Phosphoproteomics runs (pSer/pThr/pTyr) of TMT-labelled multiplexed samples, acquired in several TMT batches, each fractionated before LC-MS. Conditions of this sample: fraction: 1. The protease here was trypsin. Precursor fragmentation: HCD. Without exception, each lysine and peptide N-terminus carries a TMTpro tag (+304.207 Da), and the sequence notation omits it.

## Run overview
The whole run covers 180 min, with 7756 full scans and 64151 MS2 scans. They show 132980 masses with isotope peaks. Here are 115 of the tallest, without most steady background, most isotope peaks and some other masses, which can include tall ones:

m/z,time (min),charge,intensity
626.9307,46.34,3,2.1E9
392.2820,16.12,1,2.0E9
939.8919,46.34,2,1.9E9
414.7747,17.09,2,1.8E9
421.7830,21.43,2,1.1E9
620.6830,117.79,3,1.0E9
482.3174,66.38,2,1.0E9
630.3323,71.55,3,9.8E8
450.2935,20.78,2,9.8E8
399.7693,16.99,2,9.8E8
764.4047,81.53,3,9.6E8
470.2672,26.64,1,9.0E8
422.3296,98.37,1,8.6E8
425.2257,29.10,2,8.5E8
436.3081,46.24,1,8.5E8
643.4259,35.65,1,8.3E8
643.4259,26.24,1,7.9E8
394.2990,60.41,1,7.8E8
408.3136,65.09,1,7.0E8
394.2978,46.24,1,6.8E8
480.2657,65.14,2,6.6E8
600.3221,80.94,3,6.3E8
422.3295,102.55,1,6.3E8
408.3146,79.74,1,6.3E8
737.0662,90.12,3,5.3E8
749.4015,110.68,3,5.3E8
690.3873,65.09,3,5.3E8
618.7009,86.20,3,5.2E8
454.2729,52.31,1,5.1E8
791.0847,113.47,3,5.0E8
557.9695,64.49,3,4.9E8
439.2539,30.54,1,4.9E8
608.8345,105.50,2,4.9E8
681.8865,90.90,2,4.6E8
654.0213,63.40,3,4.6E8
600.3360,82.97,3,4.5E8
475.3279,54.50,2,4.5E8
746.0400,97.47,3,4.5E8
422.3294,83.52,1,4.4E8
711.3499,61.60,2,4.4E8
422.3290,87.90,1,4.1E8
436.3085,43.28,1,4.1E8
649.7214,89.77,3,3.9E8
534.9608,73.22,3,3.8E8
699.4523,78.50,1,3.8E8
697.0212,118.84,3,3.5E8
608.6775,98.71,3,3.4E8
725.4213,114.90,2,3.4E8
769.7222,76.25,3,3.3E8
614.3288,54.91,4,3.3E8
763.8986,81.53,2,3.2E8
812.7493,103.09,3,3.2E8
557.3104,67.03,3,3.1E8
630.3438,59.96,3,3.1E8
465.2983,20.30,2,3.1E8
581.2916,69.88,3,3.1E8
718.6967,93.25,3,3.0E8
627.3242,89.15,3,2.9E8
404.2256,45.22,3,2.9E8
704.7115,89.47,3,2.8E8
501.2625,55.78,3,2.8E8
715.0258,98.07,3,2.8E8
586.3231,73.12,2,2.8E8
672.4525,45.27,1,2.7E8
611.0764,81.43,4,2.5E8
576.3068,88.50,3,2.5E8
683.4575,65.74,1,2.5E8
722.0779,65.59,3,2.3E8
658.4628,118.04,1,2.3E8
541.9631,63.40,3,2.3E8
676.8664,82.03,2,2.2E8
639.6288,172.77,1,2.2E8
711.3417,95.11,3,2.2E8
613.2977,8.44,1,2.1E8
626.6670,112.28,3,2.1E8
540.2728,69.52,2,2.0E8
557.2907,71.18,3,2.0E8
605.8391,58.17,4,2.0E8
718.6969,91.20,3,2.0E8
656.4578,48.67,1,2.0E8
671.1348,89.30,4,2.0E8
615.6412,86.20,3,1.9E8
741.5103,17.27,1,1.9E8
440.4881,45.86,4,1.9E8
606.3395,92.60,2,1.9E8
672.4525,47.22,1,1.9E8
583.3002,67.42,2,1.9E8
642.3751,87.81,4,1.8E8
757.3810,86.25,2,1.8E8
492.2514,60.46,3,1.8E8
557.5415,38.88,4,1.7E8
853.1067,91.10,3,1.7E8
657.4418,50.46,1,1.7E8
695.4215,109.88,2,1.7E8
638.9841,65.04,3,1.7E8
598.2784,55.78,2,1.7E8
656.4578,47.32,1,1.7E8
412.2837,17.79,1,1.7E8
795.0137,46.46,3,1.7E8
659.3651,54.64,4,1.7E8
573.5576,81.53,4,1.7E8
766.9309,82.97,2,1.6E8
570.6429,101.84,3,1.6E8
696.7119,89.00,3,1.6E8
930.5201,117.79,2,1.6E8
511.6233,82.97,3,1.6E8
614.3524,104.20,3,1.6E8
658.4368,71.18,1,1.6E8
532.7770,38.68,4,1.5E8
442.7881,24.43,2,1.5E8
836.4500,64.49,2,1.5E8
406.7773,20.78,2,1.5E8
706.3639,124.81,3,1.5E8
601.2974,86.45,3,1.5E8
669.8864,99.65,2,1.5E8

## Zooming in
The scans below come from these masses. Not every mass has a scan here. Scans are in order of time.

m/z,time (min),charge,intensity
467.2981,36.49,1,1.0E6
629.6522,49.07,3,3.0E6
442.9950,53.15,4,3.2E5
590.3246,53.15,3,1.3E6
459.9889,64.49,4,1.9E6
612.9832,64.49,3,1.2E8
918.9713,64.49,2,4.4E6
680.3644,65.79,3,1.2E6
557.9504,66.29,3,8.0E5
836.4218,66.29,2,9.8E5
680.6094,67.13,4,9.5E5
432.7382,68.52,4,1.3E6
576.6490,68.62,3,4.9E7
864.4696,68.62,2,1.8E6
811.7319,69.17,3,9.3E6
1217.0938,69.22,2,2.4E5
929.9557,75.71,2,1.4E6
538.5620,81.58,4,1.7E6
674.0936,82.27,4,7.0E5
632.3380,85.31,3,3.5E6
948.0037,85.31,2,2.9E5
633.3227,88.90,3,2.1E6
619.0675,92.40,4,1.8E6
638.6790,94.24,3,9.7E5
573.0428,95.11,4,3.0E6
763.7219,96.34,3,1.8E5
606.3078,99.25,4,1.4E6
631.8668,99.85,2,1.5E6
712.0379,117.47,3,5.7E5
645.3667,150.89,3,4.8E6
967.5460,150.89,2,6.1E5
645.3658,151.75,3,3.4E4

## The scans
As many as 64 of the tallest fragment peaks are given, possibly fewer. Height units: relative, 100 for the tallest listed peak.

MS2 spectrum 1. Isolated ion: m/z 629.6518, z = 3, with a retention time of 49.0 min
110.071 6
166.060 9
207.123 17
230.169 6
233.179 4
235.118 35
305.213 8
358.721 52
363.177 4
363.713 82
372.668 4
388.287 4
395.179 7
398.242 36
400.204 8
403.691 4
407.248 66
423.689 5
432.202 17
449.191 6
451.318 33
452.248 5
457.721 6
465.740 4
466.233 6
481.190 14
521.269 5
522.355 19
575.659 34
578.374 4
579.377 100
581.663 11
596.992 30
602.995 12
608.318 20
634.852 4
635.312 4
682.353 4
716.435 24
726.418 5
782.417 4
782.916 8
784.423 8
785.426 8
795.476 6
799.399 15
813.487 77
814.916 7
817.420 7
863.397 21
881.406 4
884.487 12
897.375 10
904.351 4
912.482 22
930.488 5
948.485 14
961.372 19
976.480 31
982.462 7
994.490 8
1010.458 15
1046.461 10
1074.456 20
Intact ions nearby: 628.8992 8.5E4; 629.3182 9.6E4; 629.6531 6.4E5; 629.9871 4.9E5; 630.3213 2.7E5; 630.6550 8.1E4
Peak annotations: y1+ = 451.32, y2+ = 522.36, y3+ = 579.38, y4+ = 716.44, y4++ = 358.72, y5+ = 813.49, y5++ = 407.25, y10++ = 634.85, b1+ = 452.25, b5+ = 904.35, b6+ = 961.37, b7+ = 1074.46, b2-H3PO4+ = 521.27, b3-H3PO4+ = 635.31, b6-H3PO4+ = 863.40, b6-CH4SO+ = 897.38, b7-H3PO4+ = 976.48, b7-CH4SO+ = 1010.46, a7+ = 1046.46, precursor-H3PO4+++ = 596.99, precursor-CH4SO+++ = 608.32, internal PH-CO = 207.12, internal PH = 235.12, internal PHGA = 363.18, imm. H = 110.07, intact tag = 305.21
Candidate: M(+15.99)S(+79.97)NGNGIPHGAK, very high

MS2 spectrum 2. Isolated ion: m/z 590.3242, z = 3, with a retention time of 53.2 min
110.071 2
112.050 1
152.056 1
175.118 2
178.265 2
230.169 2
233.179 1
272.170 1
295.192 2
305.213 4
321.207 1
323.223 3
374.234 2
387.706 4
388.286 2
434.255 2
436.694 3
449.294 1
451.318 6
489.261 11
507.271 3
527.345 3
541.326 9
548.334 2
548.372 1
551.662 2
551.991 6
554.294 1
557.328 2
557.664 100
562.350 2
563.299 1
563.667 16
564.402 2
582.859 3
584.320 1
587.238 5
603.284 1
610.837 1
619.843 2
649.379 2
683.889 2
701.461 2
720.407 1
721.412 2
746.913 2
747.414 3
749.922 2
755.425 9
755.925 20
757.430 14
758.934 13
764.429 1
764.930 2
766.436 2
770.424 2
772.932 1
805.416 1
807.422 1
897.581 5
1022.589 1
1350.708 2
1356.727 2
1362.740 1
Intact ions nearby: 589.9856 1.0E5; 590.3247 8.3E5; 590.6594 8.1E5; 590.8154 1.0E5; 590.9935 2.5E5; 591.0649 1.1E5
Peak annotations: y1+ = 451.32, y2+ = 564.40, y3+ = 701.46, y5+ = 897.58, y5++ = 449.29, y6++ = 527.35, y8++ = 649.38, b2+ = 587.24, b4++ = 436.69, b7++ = 603.28, y7-H2O++ = 582.86, b2-H3PO4+ = 489.26, b4-H3PO4++ = 387.71, b7-H3PO4++ = 554.29, b8-H3PO4++ = 610.84, precursor-H3PO4+++ = 557.66, precursor-H2O+++ = 584.32, imm. H = 110.07, intact tag = 305.21
Candidate: S(+79.97)DERPVHIK, very high

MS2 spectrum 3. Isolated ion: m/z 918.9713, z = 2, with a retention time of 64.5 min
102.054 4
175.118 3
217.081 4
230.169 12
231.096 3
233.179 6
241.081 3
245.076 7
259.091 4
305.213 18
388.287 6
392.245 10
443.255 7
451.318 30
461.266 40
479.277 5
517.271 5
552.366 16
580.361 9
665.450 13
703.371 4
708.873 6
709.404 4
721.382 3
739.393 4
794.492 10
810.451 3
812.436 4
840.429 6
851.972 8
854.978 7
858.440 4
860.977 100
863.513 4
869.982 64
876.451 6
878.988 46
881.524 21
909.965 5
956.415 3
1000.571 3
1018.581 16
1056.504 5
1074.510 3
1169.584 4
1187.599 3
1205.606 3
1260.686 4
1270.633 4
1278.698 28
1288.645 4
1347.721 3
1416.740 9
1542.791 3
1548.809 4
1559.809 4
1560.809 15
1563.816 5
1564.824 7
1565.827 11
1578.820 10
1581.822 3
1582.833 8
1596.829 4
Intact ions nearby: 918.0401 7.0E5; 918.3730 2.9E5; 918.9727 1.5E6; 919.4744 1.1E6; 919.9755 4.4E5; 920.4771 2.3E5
Peak annotations: y1+ = 451.32, y2+ = 552.37, y3+ = 665.45, y4+ = 794.49, y5+ = 881.52, y6+ = 1018.58, y8+ = 1278.70, b1+ = 392.25, b5+ = 956.42, y5-H2O+ = 863.51, y6-H2O+ = 1000.57, y8-H2O+ = 1260.69, y9-H3PO4+ = 1347.72, b2-H3PO4+ = 461.27, b4-H3PO4+ = 721.38, b5-H3PO4+ = 858.44, b7-H3PO4+ = 1074.51, b8-H3PO4+ = 1187.60, b9-H3PO4+ = 1288.65, precursor-H3PO4++ = 869.98, precursor-H2O++ = 909.97, internal SE = 217.08, imm. E = 102.05, intact tag = 305.21
Candidate: SS(+79.97)PYHSELTK, very high

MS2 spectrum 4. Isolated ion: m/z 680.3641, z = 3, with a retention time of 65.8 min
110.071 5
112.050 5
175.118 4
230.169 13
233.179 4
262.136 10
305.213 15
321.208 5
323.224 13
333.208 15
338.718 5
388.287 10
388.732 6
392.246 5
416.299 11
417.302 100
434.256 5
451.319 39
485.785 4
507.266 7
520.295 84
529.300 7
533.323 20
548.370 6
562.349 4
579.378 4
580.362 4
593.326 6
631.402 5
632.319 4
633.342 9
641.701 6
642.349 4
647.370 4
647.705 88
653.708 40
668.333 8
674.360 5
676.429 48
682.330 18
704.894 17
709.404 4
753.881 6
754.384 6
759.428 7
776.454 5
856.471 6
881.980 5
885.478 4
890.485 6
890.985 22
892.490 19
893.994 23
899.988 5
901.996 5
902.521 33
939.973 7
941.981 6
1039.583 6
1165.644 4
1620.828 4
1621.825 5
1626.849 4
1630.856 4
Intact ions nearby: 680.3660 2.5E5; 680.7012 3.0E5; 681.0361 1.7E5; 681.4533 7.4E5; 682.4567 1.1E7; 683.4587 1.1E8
Peak annotations: y1+ = 451.32, y2+ = 579.38, y3+ = 676.43, y3++ = 338.72, y5+ = 902.52, y8++ = 632.32, y10++ = 753.88, b2+ = 533.32, b4+ = 776.45, b4++ = 388.73, b6++ = 485.79, b9++ = 682.33, y2-NH3+ = 562.35, y8-H3PO4+ = 1165.64, y10-H3PO4++ = 704.89, b4-NH3+ = 759.43, b7-H3PO4+ = 1039.58, b7-H3PO4++ = 520.30, b9-H3PO4++ = 633.34, precursor-H3PO4+++ = 647.71, precursor-H2O+++ = 674.36, intact tag = 305.21, y10++ M+1 = 754.38
Candidate: IDSRPPS(+79.97)PEPQK, very high

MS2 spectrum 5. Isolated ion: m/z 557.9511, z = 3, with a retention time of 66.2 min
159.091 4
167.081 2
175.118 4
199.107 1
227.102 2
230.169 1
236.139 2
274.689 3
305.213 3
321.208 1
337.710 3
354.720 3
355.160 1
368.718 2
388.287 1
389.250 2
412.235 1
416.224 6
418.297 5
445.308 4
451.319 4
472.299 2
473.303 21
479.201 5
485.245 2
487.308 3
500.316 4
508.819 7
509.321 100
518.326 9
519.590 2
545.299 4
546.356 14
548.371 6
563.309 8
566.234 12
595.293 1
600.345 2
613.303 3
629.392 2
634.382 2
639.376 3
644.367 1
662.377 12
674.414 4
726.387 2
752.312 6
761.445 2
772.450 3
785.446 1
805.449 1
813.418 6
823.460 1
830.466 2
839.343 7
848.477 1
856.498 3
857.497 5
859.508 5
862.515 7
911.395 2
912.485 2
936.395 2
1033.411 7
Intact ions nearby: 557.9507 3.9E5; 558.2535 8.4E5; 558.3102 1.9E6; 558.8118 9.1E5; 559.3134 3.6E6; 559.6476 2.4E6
Peak annotations: y1+ = 175.12, y4+ = 416.22, y8+ = 911.40, b3+ = 563.31, b4+ = 662.38, b5+ = 761.45, b6+ = 848.48, y5-H3PO4+ = 485.25, y6-H3PO4+ = 613.30, y7-H3PO4+ = 726.39, y8-H3PO4+ = 813.42, y9-H3PO4+ = 912.49, b3-H2O+ = 545.30, b4-H2O+ = 644.37, b6-H2O+ = 830.47, a4+ = 634.38, intact tag = 305.21
Candidate: NGSVVSLQS(+79.97)PGSR, high

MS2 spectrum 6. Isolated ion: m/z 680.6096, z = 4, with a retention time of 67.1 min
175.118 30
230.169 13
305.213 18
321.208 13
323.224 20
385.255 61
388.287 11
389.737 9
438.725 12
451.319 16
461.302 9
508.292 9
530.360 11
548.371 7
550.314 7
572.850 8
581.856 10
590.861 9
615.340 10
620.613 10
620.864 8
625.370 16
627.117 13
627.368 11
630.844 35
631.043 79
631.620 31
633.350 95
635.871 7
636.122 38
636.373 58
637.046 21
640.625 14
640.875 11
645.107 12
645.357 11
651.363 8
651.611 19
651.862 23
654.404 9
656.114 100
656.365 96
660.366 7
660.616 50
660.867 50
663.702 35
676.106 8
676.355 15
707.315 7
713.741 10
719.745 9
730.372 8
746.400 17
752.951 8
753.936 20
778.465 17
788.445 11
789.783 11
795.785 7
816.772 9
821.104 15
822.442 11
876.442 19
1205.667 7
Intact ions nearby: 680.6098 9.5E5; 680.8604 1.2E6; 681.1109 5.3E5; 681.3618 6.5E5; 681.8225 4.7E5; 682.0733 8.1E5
Peak annotations: nothing assigned
Candidate: not identified

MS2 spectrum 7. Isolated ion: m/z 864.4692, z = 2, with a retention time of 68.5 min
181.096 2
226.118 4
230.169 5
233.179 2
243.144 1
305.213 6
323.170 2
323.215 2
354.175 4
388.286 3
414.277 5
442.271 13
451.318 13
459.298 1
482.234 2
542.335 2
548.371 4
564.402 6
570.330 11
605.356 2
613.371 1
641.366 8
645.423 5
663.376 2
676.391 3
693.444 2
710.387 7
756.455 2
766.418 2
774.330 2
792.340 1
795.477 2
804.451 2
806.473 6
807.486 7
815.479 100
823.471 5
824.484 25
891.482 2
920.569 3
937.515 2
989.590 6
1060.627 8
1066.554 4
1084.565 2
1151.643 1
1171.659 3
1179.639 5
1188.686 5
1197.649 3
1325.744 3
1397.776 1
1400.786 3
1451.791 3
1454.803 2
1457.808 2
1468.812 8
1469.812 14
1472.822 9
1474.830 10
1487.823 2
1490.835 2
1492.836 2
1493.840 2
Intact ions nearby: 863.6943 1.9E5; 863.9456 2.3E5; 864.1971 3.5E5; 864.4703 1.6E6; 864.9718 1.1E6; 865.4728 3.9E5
Peak annotations: y1+ = 451.32, y2+ = 564.40, y3+ = 693.44, y4+ = 807.49, y5+ = 920.57, b1+ = 442.27, b2+ = 570.33, b3+ = 641.37, y6-H3PO4+ = 989.59, y7-H3PO4+ = 1060.63, y8-H3PO4+ = 1188.69, b4-H3PO4+ = 710.39, b5-H3PO4+ = 823.47, b6-H3PO4+ = 937.52, b7-H3PO4+ = 1066.55, b8-H3PO4+ = 1179.64, a1+ = 414.28, a2+ = 542.34, a3+ = 613.37, precursor-H3PO4++ = 815.48, intact tag = 305.21
Candidate: HQAS(+79.97)INELK, very high

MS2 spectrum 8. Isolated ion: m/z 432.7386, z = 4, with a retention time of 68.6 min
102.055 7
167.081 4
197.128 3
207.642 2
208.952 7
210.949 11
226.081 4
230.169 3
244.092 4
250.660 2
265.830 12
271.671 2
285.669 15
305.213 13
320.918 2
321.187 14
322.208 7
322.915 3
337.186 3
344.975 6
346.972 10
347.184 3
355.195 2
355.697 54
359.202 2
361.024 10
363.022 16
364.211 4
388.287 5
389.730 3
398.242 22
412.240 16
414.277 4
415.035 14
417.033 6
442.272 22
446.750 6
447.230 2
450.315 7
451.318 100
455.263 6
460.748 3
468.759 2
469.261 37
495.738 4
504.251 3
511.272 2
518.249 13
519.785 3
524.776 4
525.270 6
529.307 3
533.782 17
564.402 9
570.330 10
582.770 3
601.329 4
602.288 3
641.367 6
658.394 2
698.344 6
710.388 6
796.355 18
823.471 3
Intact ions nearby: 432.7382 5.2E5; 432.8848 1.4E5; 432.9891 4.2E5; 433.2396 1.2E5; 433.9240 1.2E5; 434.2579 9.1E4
Same neutral mass as scan 7, at another charge and at about the same time. Recurring here: scan 7's b1+, b2+, b3+, y1+ and y2+.
Peak annotations: y1+ = 451.32, y2+ = 564.40, b1+ = 442.27, b2+ = 570.33, b2++ = 285.67, b3+ = 641.37, b3++ = 321.19, b6++ = 518.25, b7++ = 582.77, b4-H3PO4+ = 710.39, b4-H3PO4++ = 355.70, b5-H3PO4+ = 823.47, b5-H3PO4++ = 412.24, b6-H3PO4++ = 469.26, b7-H3PO4++ = 533.78, a1+ = 414.28, internal NE-H2O = 226.08, internal NE = 244.09, imm. E = 102.06, intact tag = 305.21
Candidate: HQAS(+79.97)INELK, very high

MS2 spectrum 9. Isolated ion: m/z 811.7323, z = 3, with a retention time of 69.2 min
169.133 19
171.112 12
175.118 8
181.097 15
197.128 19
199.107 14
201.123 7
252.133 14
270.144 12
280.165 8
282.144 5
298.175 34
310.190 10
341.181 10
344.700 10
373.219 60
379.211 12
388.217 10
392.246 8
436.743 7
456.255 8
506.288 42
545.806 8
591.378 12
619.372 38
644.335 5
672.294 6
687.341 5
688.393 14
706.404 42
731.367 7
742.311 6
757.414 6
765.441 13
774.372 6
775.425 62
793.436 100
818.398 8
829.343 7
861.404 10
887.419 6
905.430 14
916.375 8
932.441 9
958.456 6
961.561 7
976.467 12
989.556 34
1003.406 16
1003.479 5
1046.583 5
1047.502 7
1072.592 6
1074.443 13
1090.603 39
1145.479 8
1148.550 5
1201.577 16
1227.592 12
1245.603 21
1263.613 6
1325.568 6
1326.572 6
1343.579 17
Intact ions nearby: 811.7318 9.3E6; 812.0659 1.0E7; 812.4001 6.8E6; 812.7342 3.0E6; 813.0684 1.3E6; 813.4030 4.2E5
Peak annotations: y1+ = 175.12, y3+ = 373.22, y6+ = 742.31, y7+ = 829.34, y8+ = 916.38, y9+ = 1003.41, y10+ = 1074.44, y11+ = 1145.48, y13+ = 1343.58, y13++ = 672.29, b1+ = 392.25, b2+ = 506.29, b3+ = 619.37, b4+ = 706.40, b5+ = 793.44, b7+ = 989.56, b8+ = 1090.60, y4-H3PO4+ = 456.26, y6-H3PO4+ = 644.34, y7-H3PO4+ = 731.37, y8-H3PO4+ = 818.40, y9-H3PO4+ = 905.43, y10-H3PO4+ = 976.47, y11-H3PO4+ = 1047.50, y12-H3PO4+ = 1148.55, y13-H3PO4+ = 1245.60, y13-H2O+ = 1325.57, b4-H2O+ = 688.39, b5-H2O+ = 775.43, b8-H2O+ = 1072.59, a3+ = 591.38, a5+ = 765.44, a7+ = 961.56, internal PV-CO = 169.13, internal TP-CO = 171.11, internal TP-H2O = 181.10, internal PV = 197.13, internal TP = 199.11, internal IS = 201.12, internal PTA-H2O = 252.13, internal PTA = 270.14, internal PVT-H2O = 280.17, internal PVT = 298.18, internal PTAA = 341.18, y13-H2O+ M+1 = 1326.57
Candidate: SNISSPVTPTAASSSSTT(+79.97)PTR, high

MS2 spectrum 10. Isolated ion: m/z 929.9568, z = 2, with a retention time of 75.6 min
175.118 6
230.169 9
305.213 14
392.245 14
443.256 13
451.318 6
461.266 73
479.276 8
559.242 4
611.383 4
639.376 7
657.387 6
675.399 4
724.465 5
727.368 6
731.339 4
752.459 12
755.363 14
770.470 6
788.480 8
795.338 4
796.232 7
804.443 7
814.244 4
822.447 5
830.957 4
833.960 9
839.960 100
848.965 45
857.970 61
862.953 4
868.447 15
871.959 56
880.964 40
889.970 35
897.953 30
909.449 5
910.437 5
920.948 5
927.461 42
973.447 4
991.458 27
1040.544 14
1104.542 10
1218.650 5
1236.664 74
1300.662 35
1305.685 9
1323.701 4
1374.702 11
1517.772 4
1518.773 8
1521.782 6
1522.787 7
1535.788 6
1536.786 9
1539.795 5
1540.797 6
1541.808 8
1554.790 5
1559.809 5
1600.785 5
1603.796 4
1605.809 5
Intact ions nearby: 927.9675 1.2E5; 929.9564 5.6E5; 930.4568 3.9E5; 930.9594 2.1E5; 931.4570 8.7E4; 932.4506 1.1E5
Peak annotations: y1+ = 175.12, y8+ = 795.34, y10+ = 991.46, y11+ = 1104.54, y13+ = 1300.66, b1+ = 392.25, b2+ = 559.24, b4+ = 755.36, b5+ = 868.45, y8-CH4SO+ = 731.34, y10-CH4SO+ = 927.46, y10-H2O+ = 973.45, y11-CH4SO+ = 1040.54, y13-CH4SO+ = 1236.66, b2-H3PO4+ = 461.27, b4-H3PO4+ = 657.39, b5-H3PO4+ = 770.47, a4+ = 727.37, precursor-H3PO4++ = 880.96, precursor-CH4SO++ = 897.95, precursor-H2O++ = 920.95, intact tag = 305.21
Candidate: SS(+79.97)PVLPVGSAM(+15.99)NGSR, moderate

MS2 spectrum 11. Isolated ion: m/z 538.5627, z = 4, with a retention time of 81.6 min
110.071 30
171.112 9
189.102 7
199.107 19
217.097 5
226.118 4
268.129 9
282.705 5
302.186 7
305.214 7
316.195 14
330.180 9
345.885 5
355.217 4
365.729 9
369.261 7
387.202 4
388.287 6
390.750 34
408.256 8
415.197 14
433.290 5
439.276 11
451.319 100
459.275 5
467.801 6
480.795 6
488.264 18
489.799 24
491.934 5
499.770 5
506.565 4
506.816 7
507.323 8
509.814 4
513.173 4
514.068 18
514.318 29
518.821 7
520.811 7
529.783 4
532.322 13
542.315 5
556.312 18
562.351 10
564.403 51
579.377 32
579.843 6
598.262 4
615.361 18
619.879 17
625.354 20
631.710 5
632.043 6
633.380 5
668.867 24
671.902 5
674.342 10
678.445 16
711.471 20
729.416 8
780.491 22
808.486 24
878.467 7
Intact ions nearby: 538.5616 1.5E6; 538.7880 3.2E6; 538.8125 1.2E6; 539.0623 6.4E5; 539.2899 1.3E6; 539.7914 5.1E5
Peak annotations: y1+ = 451.32, y2+ = 579.38, y3+ = 678.45, y4++ = 408.26, y6++ = 520.81, b6++ = 499.77, b7++ = 556.31, b9++ = 668.87, b10+++ = 491.93, y2-NH3+ = 562.35, b3-H3PO4++ = 316.20, b4-H3PO4++ = 365.73, b7-H3PO4++ = 507.32, b9-H3PO4++ = 619.88, precursor-H3PO4++++ = 514.07, imm. H = 110.07, intact tag = 305.21, precursor-H3PO4++++ M+1 = 514.32
Candidate: RST(+79.97)VLGLPQHVQK, low; RS(+79.97)TVLGLPQHVQK, low
Same sequence; the site is what is uncertain.

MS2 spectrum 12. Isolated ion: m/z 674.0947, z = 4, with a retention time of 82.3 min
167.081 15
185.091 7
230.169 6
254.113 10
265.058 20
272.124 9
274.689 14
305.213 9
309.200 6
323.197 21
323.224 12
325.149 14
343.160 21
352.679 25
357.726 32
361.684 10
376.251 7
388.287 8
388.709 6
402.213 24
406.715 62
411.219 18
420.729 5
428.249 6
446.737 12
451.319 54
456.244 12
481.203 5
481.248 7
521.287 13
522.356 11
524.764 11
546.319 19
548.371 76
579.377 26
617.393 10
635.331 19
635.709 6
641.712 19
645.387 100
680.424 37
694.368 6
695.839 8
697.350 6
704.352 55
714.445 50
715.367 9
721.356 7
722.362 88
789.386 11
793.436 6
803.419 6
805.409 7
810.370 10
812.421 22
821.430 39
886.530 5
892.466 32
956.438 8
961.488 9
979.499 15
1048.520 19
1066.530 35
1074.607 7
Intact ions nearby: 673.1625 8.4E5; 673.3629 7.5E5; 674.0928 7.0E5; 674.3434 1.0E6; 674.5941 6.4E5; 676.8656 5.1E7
Peak annotations: y1+ = 451.32, y2+ = 548.37, y2++ = 274.69, y3+ = 715.37, y4+ = 812.42, y4++ = 406.72, b2+ = 521.29, b3+ = 635.33, b4+ = 722.36, b5+ = 821.43, b6+ = 892.47, b7+ = 979.50, b8+ = 1066.53, y3-H3PO4+ = 617.39, y3-H3PO4++ = 309.20, y4-H3PO4+ = 714.45, y4-H3PO4++ = 357.73, y6-H3PO4+ = 886.53, y8-H3PO4+ = 1074.61, y13-H2O++ = 805.41, b4-H2O+ = 704.35, b5-H2O+ = 803.42, b7-H2O+ = 961.49, b8-H2O+ = 1048.52, a4+ = 694.37, a5+ = 793.44, internal SP-H2O = 167.08, internal SP = 185.09, internal SSP-H2O = 254.11, internal PS(+79.97) = 265.06, internal SSP = 272.12, internal ASSP = 343.16, internal PSSAI = 456.24, intact tag = 305.21
Candidate: TDNSVASSPSSAISTATPS(+79.97)PK, very high

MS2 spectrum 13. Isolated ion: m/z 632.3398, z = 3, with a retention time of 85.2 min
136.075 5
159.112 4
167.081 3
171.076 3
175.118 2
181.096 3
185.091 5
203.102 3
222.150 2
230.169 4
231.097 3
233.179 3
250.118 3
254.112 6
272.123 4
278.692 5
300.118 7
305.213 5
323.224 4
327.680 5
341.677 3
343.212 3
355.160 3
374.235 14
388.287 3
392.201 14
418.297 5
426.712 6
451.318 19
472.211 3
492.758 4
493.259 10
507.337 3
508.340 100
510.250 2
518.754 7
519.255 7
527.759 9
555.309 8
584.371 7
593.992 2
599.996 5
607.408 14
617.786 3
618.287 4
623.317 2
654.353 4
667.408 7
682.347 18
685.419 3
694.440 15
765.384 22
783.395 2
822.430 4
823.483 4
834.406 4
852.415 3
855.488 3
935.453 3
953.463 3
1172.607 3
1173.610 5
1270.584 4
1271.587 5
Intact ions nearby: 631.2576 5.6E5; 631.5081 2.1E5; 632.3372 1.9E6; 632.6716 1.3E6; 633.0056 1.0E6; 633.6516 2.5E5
Peak annotations: y1+ = 451.32, y2+ = 508.34, y3+ = 607.41, y4+ = 694.44, y5+ = 823.48, b1+ = 472.21, b3+ = 682.35, b4+ = 783.40, b3-H3PO4+ = 584.37, b4-H3PO4+ = 685.42, b4-H2O+ = 765.38, b5-H2O+ = 852.42, b6-H2O+ = 953.46, b9-H2O+ = 1270.58, a3+ = 654.35, internal TT-H2O = 185.09, internal TT = 203.10, internal TE = 231.10, intact tag = 305.21, b9-H2O+ M+1 = 1271.59
Candidate: S(+79.97)PLTSTTESVGK, very high

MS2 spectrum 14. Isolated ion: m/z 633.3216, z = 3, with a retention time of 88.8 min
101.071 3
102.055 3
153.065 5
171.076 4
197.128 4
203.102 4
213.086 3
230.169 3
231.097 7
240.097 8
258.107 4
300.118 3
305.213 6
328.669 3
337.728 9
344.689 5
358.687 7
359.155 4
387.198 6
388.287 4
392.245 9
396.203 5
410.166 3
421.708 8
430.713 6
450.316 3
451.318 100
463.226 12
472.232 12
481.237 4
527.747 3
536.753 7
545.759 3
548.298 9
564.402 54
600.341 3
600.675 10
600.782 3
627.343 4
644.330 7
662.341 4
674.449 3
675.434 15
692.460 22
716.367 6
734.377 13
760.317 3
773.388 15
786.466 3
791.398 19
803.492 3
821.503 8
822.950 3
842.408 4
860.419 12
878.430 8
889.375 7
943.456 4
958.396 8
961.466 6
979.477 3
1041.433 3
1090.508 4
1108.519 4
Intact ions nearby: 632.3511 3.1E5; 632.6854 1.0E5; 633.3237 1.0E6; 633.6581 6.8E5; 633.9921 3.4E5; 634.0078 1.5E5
Peak annotations: y1+ = 451.32, y2+ = 564.40, y3+ = 692.46, y4+ = 821.50, b1+ = 392.25, b5+ = 889.38, y3-H2O+ = 674.45, y3-NH3+ = 675.43, y4-H2O+ = 803.49, b3-H3PO4+ = 548.30, b4-H3PO4+ = 734.38, b5-H3PO4+ = 791.40, b6-H3PO4+ = 878.43, b6-H2O+ = 958.40, b7-H3PO4+ = 979.48, b8-H3PO4+ = 1108.52, internal TE-CO = 203.10, internal TE-H2O = 213.09, internal TE = 231.10, internal EQ-H2O = 240.10, internal EQ = 258.11, internal TEQ = 359.16, imm. Q = 101.07, imm. E = 102.06, intact tag = 305.21
Candidate: SSS(+79.97)WGSTEQLK, low; SS(+79.97)SWGSTEQLK, low
Same sequence; the site is what is uncertain.

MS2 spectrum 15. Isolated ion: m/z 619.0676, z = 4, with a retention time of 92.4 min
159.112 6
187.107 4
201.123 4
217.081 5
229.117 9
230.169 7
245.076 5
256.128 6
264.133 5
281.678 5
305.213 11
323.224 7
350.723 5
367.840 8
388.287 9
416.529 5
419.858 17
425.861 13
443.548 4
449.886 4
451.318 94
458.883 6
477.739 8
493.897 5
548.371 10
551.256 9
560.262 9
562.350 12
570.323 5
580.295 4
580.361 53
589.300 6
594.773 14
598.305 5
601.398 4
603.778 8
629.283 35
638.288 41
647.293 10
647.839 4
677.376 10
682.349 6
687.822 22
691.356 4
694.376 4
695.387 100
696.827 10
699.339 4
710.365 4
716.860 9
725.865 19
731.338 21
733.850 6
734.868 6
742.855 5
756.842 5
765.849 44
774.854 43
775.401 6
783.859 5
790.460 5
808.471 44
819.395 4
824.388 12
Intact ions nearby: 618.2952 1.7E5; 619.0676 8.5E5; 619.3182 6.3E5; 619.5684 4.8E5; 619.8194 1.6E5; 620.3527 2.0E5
Peak annotations: y1+ = 451.32, y2+ = 580.36, y3+ = 695.39, y4+ = 808.47, b7++ = 560.26, b8++ = 603.78, b9++ = 647.29, b10++ = 696.83, b12++ = 783.86, y2-H2O+ = 562.35, y2-H2O++ = 281.68, y3-H2O+ = 677.38, y4-H2O+ = 790.46, b4-H3PO4++ = 350.72, b6-H2O++ = 477.74, b7-H2O++ = 551.26, b8-H2O++ = 594.77, b9-H3PO4++ = 598.31, b9-H2O++ = 638.29, b10-H3PO4++ = 647.84, b10-H2O++ = 687.82, b11-H3PO4++ = 691.36, b11-H2O++ = 731.34, b12-H3PO4++ = 734.87, b12-H2O++ = 774.85, b13-H2O++ = 824.39, internal SV-CO = 159.11, internal SV = 187.11, internal IS = 201.12, internal DE-CO = 217.08, internal LD = 229.12, internal DE = 245.08, intact tag = 305.21
Candidate: RGS(+79.97)ISSM(+15.99)SSVSSVLDEK, low; RGSIS(+79.97)SM(+15.99)SSVSSVLDEK, very low; RGSISS(+79.97)M(+15.99)SSVSSVLDEK, very low
Same sequence; the site is what is uncertain.

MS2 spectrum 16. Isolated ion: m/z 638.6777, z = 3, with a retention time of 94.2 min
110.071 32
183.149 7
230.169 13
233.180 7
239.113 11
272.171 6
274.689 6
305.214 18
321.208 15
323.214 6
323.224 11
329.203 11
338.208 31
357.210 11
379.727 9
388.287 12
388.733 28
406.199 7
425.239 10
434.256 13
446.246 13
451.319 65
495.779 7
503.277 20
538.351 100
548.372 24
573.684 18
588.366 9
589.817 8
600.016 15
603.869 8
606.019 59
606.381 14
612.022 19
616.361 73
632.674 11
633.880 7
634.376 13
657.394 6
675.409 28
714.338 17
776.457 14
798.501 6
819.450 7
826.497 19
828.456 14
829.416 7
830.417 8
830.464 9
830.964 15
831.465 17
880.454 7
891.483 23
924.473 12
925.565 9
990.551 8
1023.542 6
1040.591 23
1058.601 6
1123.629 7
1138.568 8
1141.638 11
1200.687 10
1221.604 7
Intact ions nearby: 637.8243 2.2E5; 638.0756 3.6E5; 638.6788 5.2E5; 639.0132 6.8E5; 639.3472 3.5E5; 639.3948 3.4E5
Peak annotations: y1+ = 451.32, y2+ = 538.35, y3+ = 675.41, y3++ = 338.21, y4+ = 776.46, y4++ = 388.73, y5+ = 891.48, y5++ = 446.25, y6+ = 990.55, y6++ = 495.78, y8+ = 1200.69, y9++ = 657.39, b1+ = 434.26, b3+ = 714.34, b5+ = 924.47, b6+ = 1023.54, b7+ = 1138.57, y3-H2O++ = 329.20, y4-H2O++ = 379.73, b2-H3PO4+ = 503.28, b3-H3PO4+ = 616.36, b5-H3PO4+ = 826.50, b6-H3PO4+ = 925.57, b7-H3PO4+ = 1040.59, b8-H3PO4+ = 1141.64, b8-H2O+ = 1221.60, precursor-H3PO4+++ = 606.02, precursor-H2O+++ = 632.67, internal TH = 239.11, internal PLVD = 425.24, imm. H = 110.07, intact tag = 305.21
Candidate: ES(+79.97)LPLVDTHSK, very high

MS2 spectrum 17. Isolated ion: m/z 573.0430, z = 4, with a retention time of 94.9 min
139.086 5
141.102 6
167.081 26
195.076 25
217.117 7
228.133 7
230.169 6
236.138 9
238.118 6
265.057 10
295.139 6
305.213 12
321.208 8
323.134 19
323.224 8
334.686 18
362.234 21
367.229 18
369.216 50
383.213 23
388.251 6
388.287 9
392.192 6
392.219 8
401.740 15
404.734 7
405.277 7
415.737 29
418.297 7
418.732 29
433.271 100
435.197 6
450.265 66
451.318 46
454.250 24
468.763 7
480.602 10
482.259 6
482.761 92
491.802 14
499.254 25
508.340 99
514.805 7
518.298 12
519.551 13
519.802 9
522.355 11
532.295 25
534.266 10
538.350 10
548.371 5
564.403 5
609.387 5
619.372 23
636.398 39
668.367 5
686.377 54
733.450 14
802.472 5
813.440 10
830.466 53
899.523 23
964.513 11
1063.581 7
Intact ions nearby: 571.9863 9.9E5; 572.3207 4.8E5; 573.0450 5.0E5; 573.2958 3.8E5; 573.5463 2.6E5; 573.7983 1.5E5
Peak annotations: y1+ = 451.32, y2+ = 508.34, y3+ = 636.40, y4+ = 733.45, y4++ = 367.23, y6++ = 499.25, b1+ = 362.23, b2+ = 433.27, y3-NH3+ = 619.37, y5-H3PO4+ = 802.47, y5-H3PO4++ = 401.74, y6-H3PO4+ = 899.52, y6-H3PO4++ = 450.27, b5-H3PO4+ = 686.38, a2+ = 405.28, internal AGV = 228.13, internal S(+79.97)P = 265.06, intact tag = 305.21
Candidate: GAPSS(+79.97)PAAGVLPS(+79.97)PQGK, moderate; GAPS(+79.97)SPAAGVLPS(+79.97)PQGK, very low
Same sequence; the site is what is uncertain.

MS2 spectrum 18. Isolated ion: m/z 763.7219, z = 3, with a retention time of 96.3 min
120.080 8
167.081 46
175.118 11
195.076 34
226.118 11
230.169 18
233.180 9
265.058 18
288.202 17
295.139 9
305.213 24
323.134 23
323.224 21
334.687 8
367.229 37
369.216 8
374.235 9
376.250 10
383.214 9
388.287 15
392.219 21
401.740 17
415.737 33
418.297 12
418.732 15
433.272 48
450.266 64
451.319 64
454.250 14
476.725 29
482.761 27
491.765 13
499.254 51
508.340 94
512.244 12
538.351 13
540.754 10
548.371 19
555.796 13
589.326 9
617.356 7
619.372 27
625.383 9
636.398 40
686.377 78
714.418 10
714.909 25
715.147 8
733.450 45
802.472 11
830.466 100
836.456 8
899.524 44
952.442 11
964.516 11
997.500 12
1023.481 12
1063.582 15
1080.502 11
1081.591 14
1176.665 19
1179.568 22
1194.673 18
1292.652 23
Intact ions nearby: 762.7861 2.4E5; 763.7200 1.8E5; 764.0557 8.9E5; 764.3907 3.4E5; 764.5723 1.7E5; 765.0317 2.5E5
Peak annotations: y1+ = 451.32, y2+ = 508.34, y3+ = 636.40, y4+ = 733.45, y4++ = 367.23, y6+ = 997.50, y6++ = 499.25, y7++ = 555.80, b2+ = 433.27, b4+ = 617.36, b7+ = 952.44, b8+ = 1023.48, b9+ = 1080.50, b10+ = 1179.57, b11+ = 1292.65, y3-NH3+ = 619.37, y5-H3PO4+ = 802.47, y5-H3PO4++ = 401.74, y6-H3PO4+ = 899.52, y6-H3PO4++ = 450.27, b5-H3PO4+ = 686.38, b10-H3PO4+ = 1081.59, b11-H3PO4+ = 1194.67, internal PQ = 226.12, internal S(+79.97)P = 265.06, intact tag = 305.21
Candidate: GAPSS(+79.97)PAAGVLPS(+79.97)PQGK, very high

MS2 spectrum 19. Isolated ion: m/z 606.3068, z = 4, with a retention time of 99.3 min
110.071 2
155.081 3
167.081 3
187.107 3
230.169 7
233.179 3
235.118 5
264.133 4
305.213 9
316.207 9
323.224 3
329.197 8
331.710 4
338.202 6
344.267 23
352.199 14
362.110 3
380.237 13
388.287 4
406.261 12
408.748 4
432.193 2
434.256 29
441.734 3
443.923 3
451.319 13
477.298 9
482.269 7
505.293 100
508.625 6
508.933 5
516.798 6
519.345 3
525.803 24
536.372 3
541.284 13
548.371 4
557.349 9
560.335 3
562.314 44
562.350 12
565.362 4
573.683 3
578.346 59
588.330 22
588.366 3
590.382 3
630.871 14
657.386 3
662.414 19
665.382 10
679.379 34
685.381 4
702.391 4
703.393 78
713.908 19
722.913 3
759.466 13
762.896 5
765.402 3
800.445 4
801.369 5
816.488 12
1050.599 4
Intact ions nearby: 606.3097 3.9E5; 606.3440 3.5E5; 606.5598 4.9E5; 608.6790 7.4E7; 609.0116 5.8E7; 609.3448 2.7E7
Peak annotations: y1+ = 451.32, y2+ = 565.36, y3+ = 662.41, y3++ = 331.71, y4+ = 759.47, y4++ = 380.24, y5+ = 816.49, y5++ = 408.75, y7+ = 1050.60, y7++ = 525.80, y9++ = 630.87, y11++ = 762.90, y11+++ = 508.93, y12+++ = 541.28, b1+ = 406.26, b2+ = 519.35, b4+ = 801.37, y10-H3PO4++ = 665.38, y11-H3PO4++ = 713.91, b3-H3PO4+ = 588.37, b4-H3PO4+ = 703.39, b5-H3PO4+ = 800.45, internal PPS(+79.97) = 362.11, imm. H = 110.07, intact tag = 305.21
Candidate: TLS(+79.97)DPPS(+79.97)PLPHGPPNK, very high

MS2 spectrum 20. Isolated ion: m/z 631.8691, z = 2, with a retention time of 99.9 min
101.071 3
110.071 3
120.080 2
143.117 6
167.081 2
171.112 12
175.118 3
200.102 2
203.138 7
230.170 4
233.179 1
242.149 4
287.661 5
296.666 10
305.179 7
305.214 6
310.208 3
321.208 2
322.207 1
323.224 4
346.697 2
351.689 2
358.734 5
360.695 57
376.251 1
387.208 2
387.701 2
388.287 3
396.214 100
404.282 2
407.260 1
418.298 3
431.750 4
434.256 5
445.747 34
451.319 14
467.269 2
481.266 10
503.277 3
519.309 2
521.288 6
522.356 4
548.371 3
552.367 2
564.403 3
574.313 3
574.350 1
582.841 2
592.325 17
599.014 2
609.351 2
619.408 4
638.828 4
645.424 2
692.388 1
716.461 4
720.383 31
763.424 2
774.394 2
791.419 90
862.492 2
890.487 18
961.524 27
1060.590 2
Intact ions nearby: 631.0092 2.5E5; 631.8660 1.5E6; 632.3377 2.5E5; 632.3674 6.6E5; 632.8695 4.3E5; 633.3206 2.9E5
Peak annotations: y2+ = 203.14, b1+ = 434.26, b2+ = 521.29, b3+ = 592.33, b4+ = 720.38, b5+ = 791.42, b6+ = 890.49, b7+ = 961.52, b8+ = 1060.59, b2-H2O+ = 503.28, b3-H2O+ = 574.31, b5-NH3+ = 774.39, a4+ = 692.39, a5+ = 763.42, a6+ = 862.49, internal AVA = 242.15, imm. Q = 101.07, intact tag = 305.21
Candidate: ESAQAVAVAL, very high

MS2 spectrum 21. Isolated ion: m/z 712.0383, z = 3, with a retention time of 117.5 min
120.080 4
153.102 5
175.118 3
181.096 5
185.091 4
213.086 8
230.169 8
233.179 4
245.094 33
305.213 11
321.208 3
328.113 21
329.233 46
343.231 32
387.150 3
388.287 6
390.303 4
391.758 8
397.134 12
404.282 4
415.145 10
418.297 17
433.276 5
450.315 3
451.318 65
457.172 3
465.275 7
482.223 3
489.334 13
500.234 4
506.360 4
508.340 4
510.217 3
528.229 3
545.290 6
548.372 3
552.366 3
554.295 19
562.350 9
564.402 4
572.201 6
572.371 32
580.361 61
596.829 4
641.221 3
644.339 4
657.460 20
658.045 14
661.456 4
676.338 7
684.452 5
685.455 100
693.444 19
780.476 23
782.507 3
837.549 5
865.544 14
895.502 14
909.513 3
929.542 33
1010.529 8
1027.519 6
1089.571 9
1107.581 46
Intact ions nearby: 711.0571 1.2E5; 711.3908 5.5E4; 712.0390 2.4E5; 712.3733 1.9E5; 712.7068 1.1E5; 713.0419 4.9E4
Peak annotations: y1+ = 451.32, y2+ = 580.36, y3+ = 693.44, y4+ = 780.48, y5+ = 895.50, y6+ = 1010.53, y7+ = 1107.58, y7++ = 554.30, y9++ = 676.34, b1+ = 418.30, b2+ = 489.33, b6+ = 1027.52, y2-H2O+ = 562.35, y7-H2O+ = 1089.57, y7-H2O++ = 545.29, y9-CH4SO++ = 644.34, b3-H3PO4+ = 572.37, b4-H3PO4+ = 685.46, b5-H3PO4+ = 782.51, b6-H3PO4+ = 929.54, a1+ = 390.30, internal PD-CO = 185.09, internal PD = 213.09, internal PM(+15.99) = 245.09, internal PDD = 328.11, internal PDDS = 415.15, internal PM(+15.99)PD = 457.17, internal PDDSL = 528.23, internal PM(+15.99)PDD = 572.20, intact tag = 305.21
Candidate: LAT(+79.97)LPM(+15.99)PDDSLEK, very high

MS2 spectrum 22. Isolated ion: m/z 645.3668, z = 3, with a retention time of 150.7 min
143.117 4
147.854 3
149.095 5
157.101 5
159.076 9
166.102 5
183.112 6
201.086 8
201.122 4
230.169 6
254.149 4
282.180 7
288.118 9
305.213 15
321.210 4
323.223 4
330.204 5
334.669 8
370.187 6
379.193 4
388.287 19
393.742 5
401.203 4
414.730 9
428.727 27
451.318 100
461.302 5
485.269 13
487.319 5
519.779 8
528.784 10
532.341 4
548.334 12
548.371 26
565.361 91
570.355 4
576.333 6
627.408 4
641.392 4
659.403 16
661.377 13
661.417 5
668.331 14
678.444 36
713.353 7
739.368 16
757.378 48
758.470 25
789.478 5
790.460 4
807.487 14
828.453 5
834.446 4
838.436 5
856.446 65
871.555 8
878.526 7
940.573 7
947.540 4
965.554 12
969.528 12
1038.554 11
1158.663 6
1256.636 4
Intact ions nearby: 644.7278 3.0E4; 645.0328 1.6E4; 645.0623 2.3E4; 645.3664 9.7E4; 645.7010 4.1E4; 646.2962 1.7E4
Peak annotations: y1+ = 451.32, y2+ = 565.36, y3+ = 678.44, y4+ = 807.49, y5+ = 878.53, y6+ = 965.55, b4+ = 757.38, b5+ = 856.45, b6+ = 969.53, b9+ = 1256.64, y2-NH3+ = 548.33, y3-NH3+ = 661.42, y4-H2O+ = 789.48, y4-NH3+ = 790.46, y6-H2O+ = 947.54, b2-H3PO4+ = 487.32, b3-H2O+ = 668.33, b4-H3PO4+ = 659.40, b4-H2O+ = 739.37, b5-H3PO4+ = 758.47, b5-H2O+ = 838.44, b6-H3PO4+ = 871.56, b7-H2O+ = 1038.55, b9-H3PO4+ = 1158.66, a5+ = 828.45, internal SA = 159.08, internal LS-H2O = 183.11, internal AE = 201.09, internal LS = 201.12, internal SAE = 288.12, internal LSAE = 401.20, intact tag = 305.21
Candidate: S(+79.97)LTAVLSAELNK, high

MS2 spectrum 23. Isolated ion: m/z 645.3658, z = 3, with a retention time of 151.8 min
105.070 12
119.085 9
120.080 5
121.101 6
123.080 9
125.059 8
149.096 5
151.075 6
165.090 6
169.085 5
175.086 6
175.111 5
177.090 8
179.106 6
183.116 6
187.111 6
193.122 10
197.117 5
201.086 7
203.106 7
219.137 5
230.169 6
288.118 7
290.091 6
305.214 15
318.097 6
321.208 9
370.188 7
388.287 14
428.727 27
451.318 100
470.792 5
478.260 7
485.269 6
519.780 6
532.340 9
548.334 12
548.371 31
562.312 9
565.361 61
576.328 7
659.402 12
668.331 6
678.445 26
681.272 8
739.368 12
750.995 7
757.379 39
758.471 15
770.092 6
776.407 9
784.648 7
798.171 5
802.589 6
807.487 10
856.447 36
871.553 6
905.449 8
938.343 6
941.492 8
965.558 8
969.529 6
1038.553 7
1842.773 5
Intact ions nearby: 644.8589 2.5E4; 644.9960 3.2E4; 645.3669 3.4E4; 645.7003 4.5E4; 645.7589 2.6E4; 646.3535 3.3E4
Same precursor as scan 22. Shared peaks include scan 22's b4+, b5+, b6+, y1+, y2+, y3+, y4+ and y6+.
Peak annotations: y1+ = 451.32, y2+ = 565.36, y3+ = 678.45, y4+ = 807.49, y6+ = 965.56, b4+ = 757.38, b5+ = 856.45, b6+ = 969.53, y2-NH3+ = 548.33, b3-H2O+ = 668.33, b4-H3PO4+ = 659.40, b4-H2O+ = 739.37, b5-H3PO4+ = 758.47, b6-H3PO4+ = 871.55, b7-H2O+ = 1038.55, internal AE = 201.09, internal SAE = 288.12, intact tag = 305.21
Candidate: S(+79.97)LTAVLSAELNK, high; SLT(+79.97)AVLSAELNK, very low
Same sequence; the site is what is uncertain.

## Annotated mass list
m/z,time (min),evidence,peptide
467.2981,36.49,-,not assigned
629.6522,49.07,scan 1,M(+15.99)S(+79.97)NGNGIPHGAK
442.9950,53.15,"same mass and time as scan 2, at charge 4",S(+79.97)DERPVHIK
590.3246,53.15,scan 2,S(+79.97)DERPVHIK
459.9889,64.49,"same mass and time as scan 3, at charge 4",SS(+79.97)PYHSELTK
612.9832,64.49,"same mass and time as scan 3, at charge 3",SS(+79.97)PYHSELTK
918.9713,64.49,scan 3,SS(+79.97)PYHSELTK
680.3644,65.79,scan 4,IDSRPPS(+79.97)PEPQK
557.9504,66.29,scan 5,NGSVVSLQS(+79.97)PGSR
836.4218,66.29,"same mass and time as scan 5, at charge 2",NGSVVSLQS(+79.97)PGSR
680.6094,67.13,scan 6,not assigned
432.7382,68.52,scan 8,HQAS(+79.97)INELK
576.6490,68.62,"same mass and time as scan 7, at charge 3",HQAS(+79.97)INELK
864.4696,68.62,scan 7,HQAS(+79.97)INELK
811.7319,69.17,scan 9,SNISSPVTPTAASSSSTT(+79.97)PTR
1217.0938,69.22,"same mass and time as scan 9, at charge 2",SNISSPVTPTAASSSSTT(+79.97)PTR
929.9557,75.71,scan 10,SS(+79.97)PVLPVGSAM(+15.99)NGSR (uncertain)
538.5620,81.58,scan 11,RST(+79.97)VLGLPQHVQK (site uncertain)
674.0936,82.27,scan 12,TDNSVASSPSSAISTATPS(+79.97)PK
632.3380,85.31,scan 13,S(+79.97)PLTSTTESVGK
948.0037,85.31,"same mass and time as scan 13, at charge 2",S(+79.97)PLTSTTESVGK
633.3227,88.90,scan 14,SSS(+79.97)WGSTEQLK (site uncertain)
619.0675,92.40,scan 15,RGS(+79.97)ISSM(+15.99)SSVSSVLDEK (site uncertain)
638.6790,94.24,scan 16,ES(+79.97)LPLVDTHSK
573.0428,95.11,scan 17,GAPSS(+79.97)PAAGVLPS(+79.97)PQGK (site uncertain)
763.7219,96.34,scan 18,GAPSS(+79.97)PAAGVLPS(+79.97)PQGK
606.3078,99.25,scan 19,TLS(+79.97)DPPS(+79.97)PLPHGPPNK
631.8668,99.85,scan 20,ESAQAVAVAL
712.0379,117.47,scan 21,LAT(+79.97)LPM(+15.99)PDDSLEK
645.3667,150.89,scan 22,S(+79.97)LTAVLSAELNK
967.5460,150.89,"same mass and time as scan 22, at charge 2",S(+79.97)LTAVLSAELNK
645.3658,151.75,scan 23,S(+79.97)LTAVLSAELNK (site uncertain)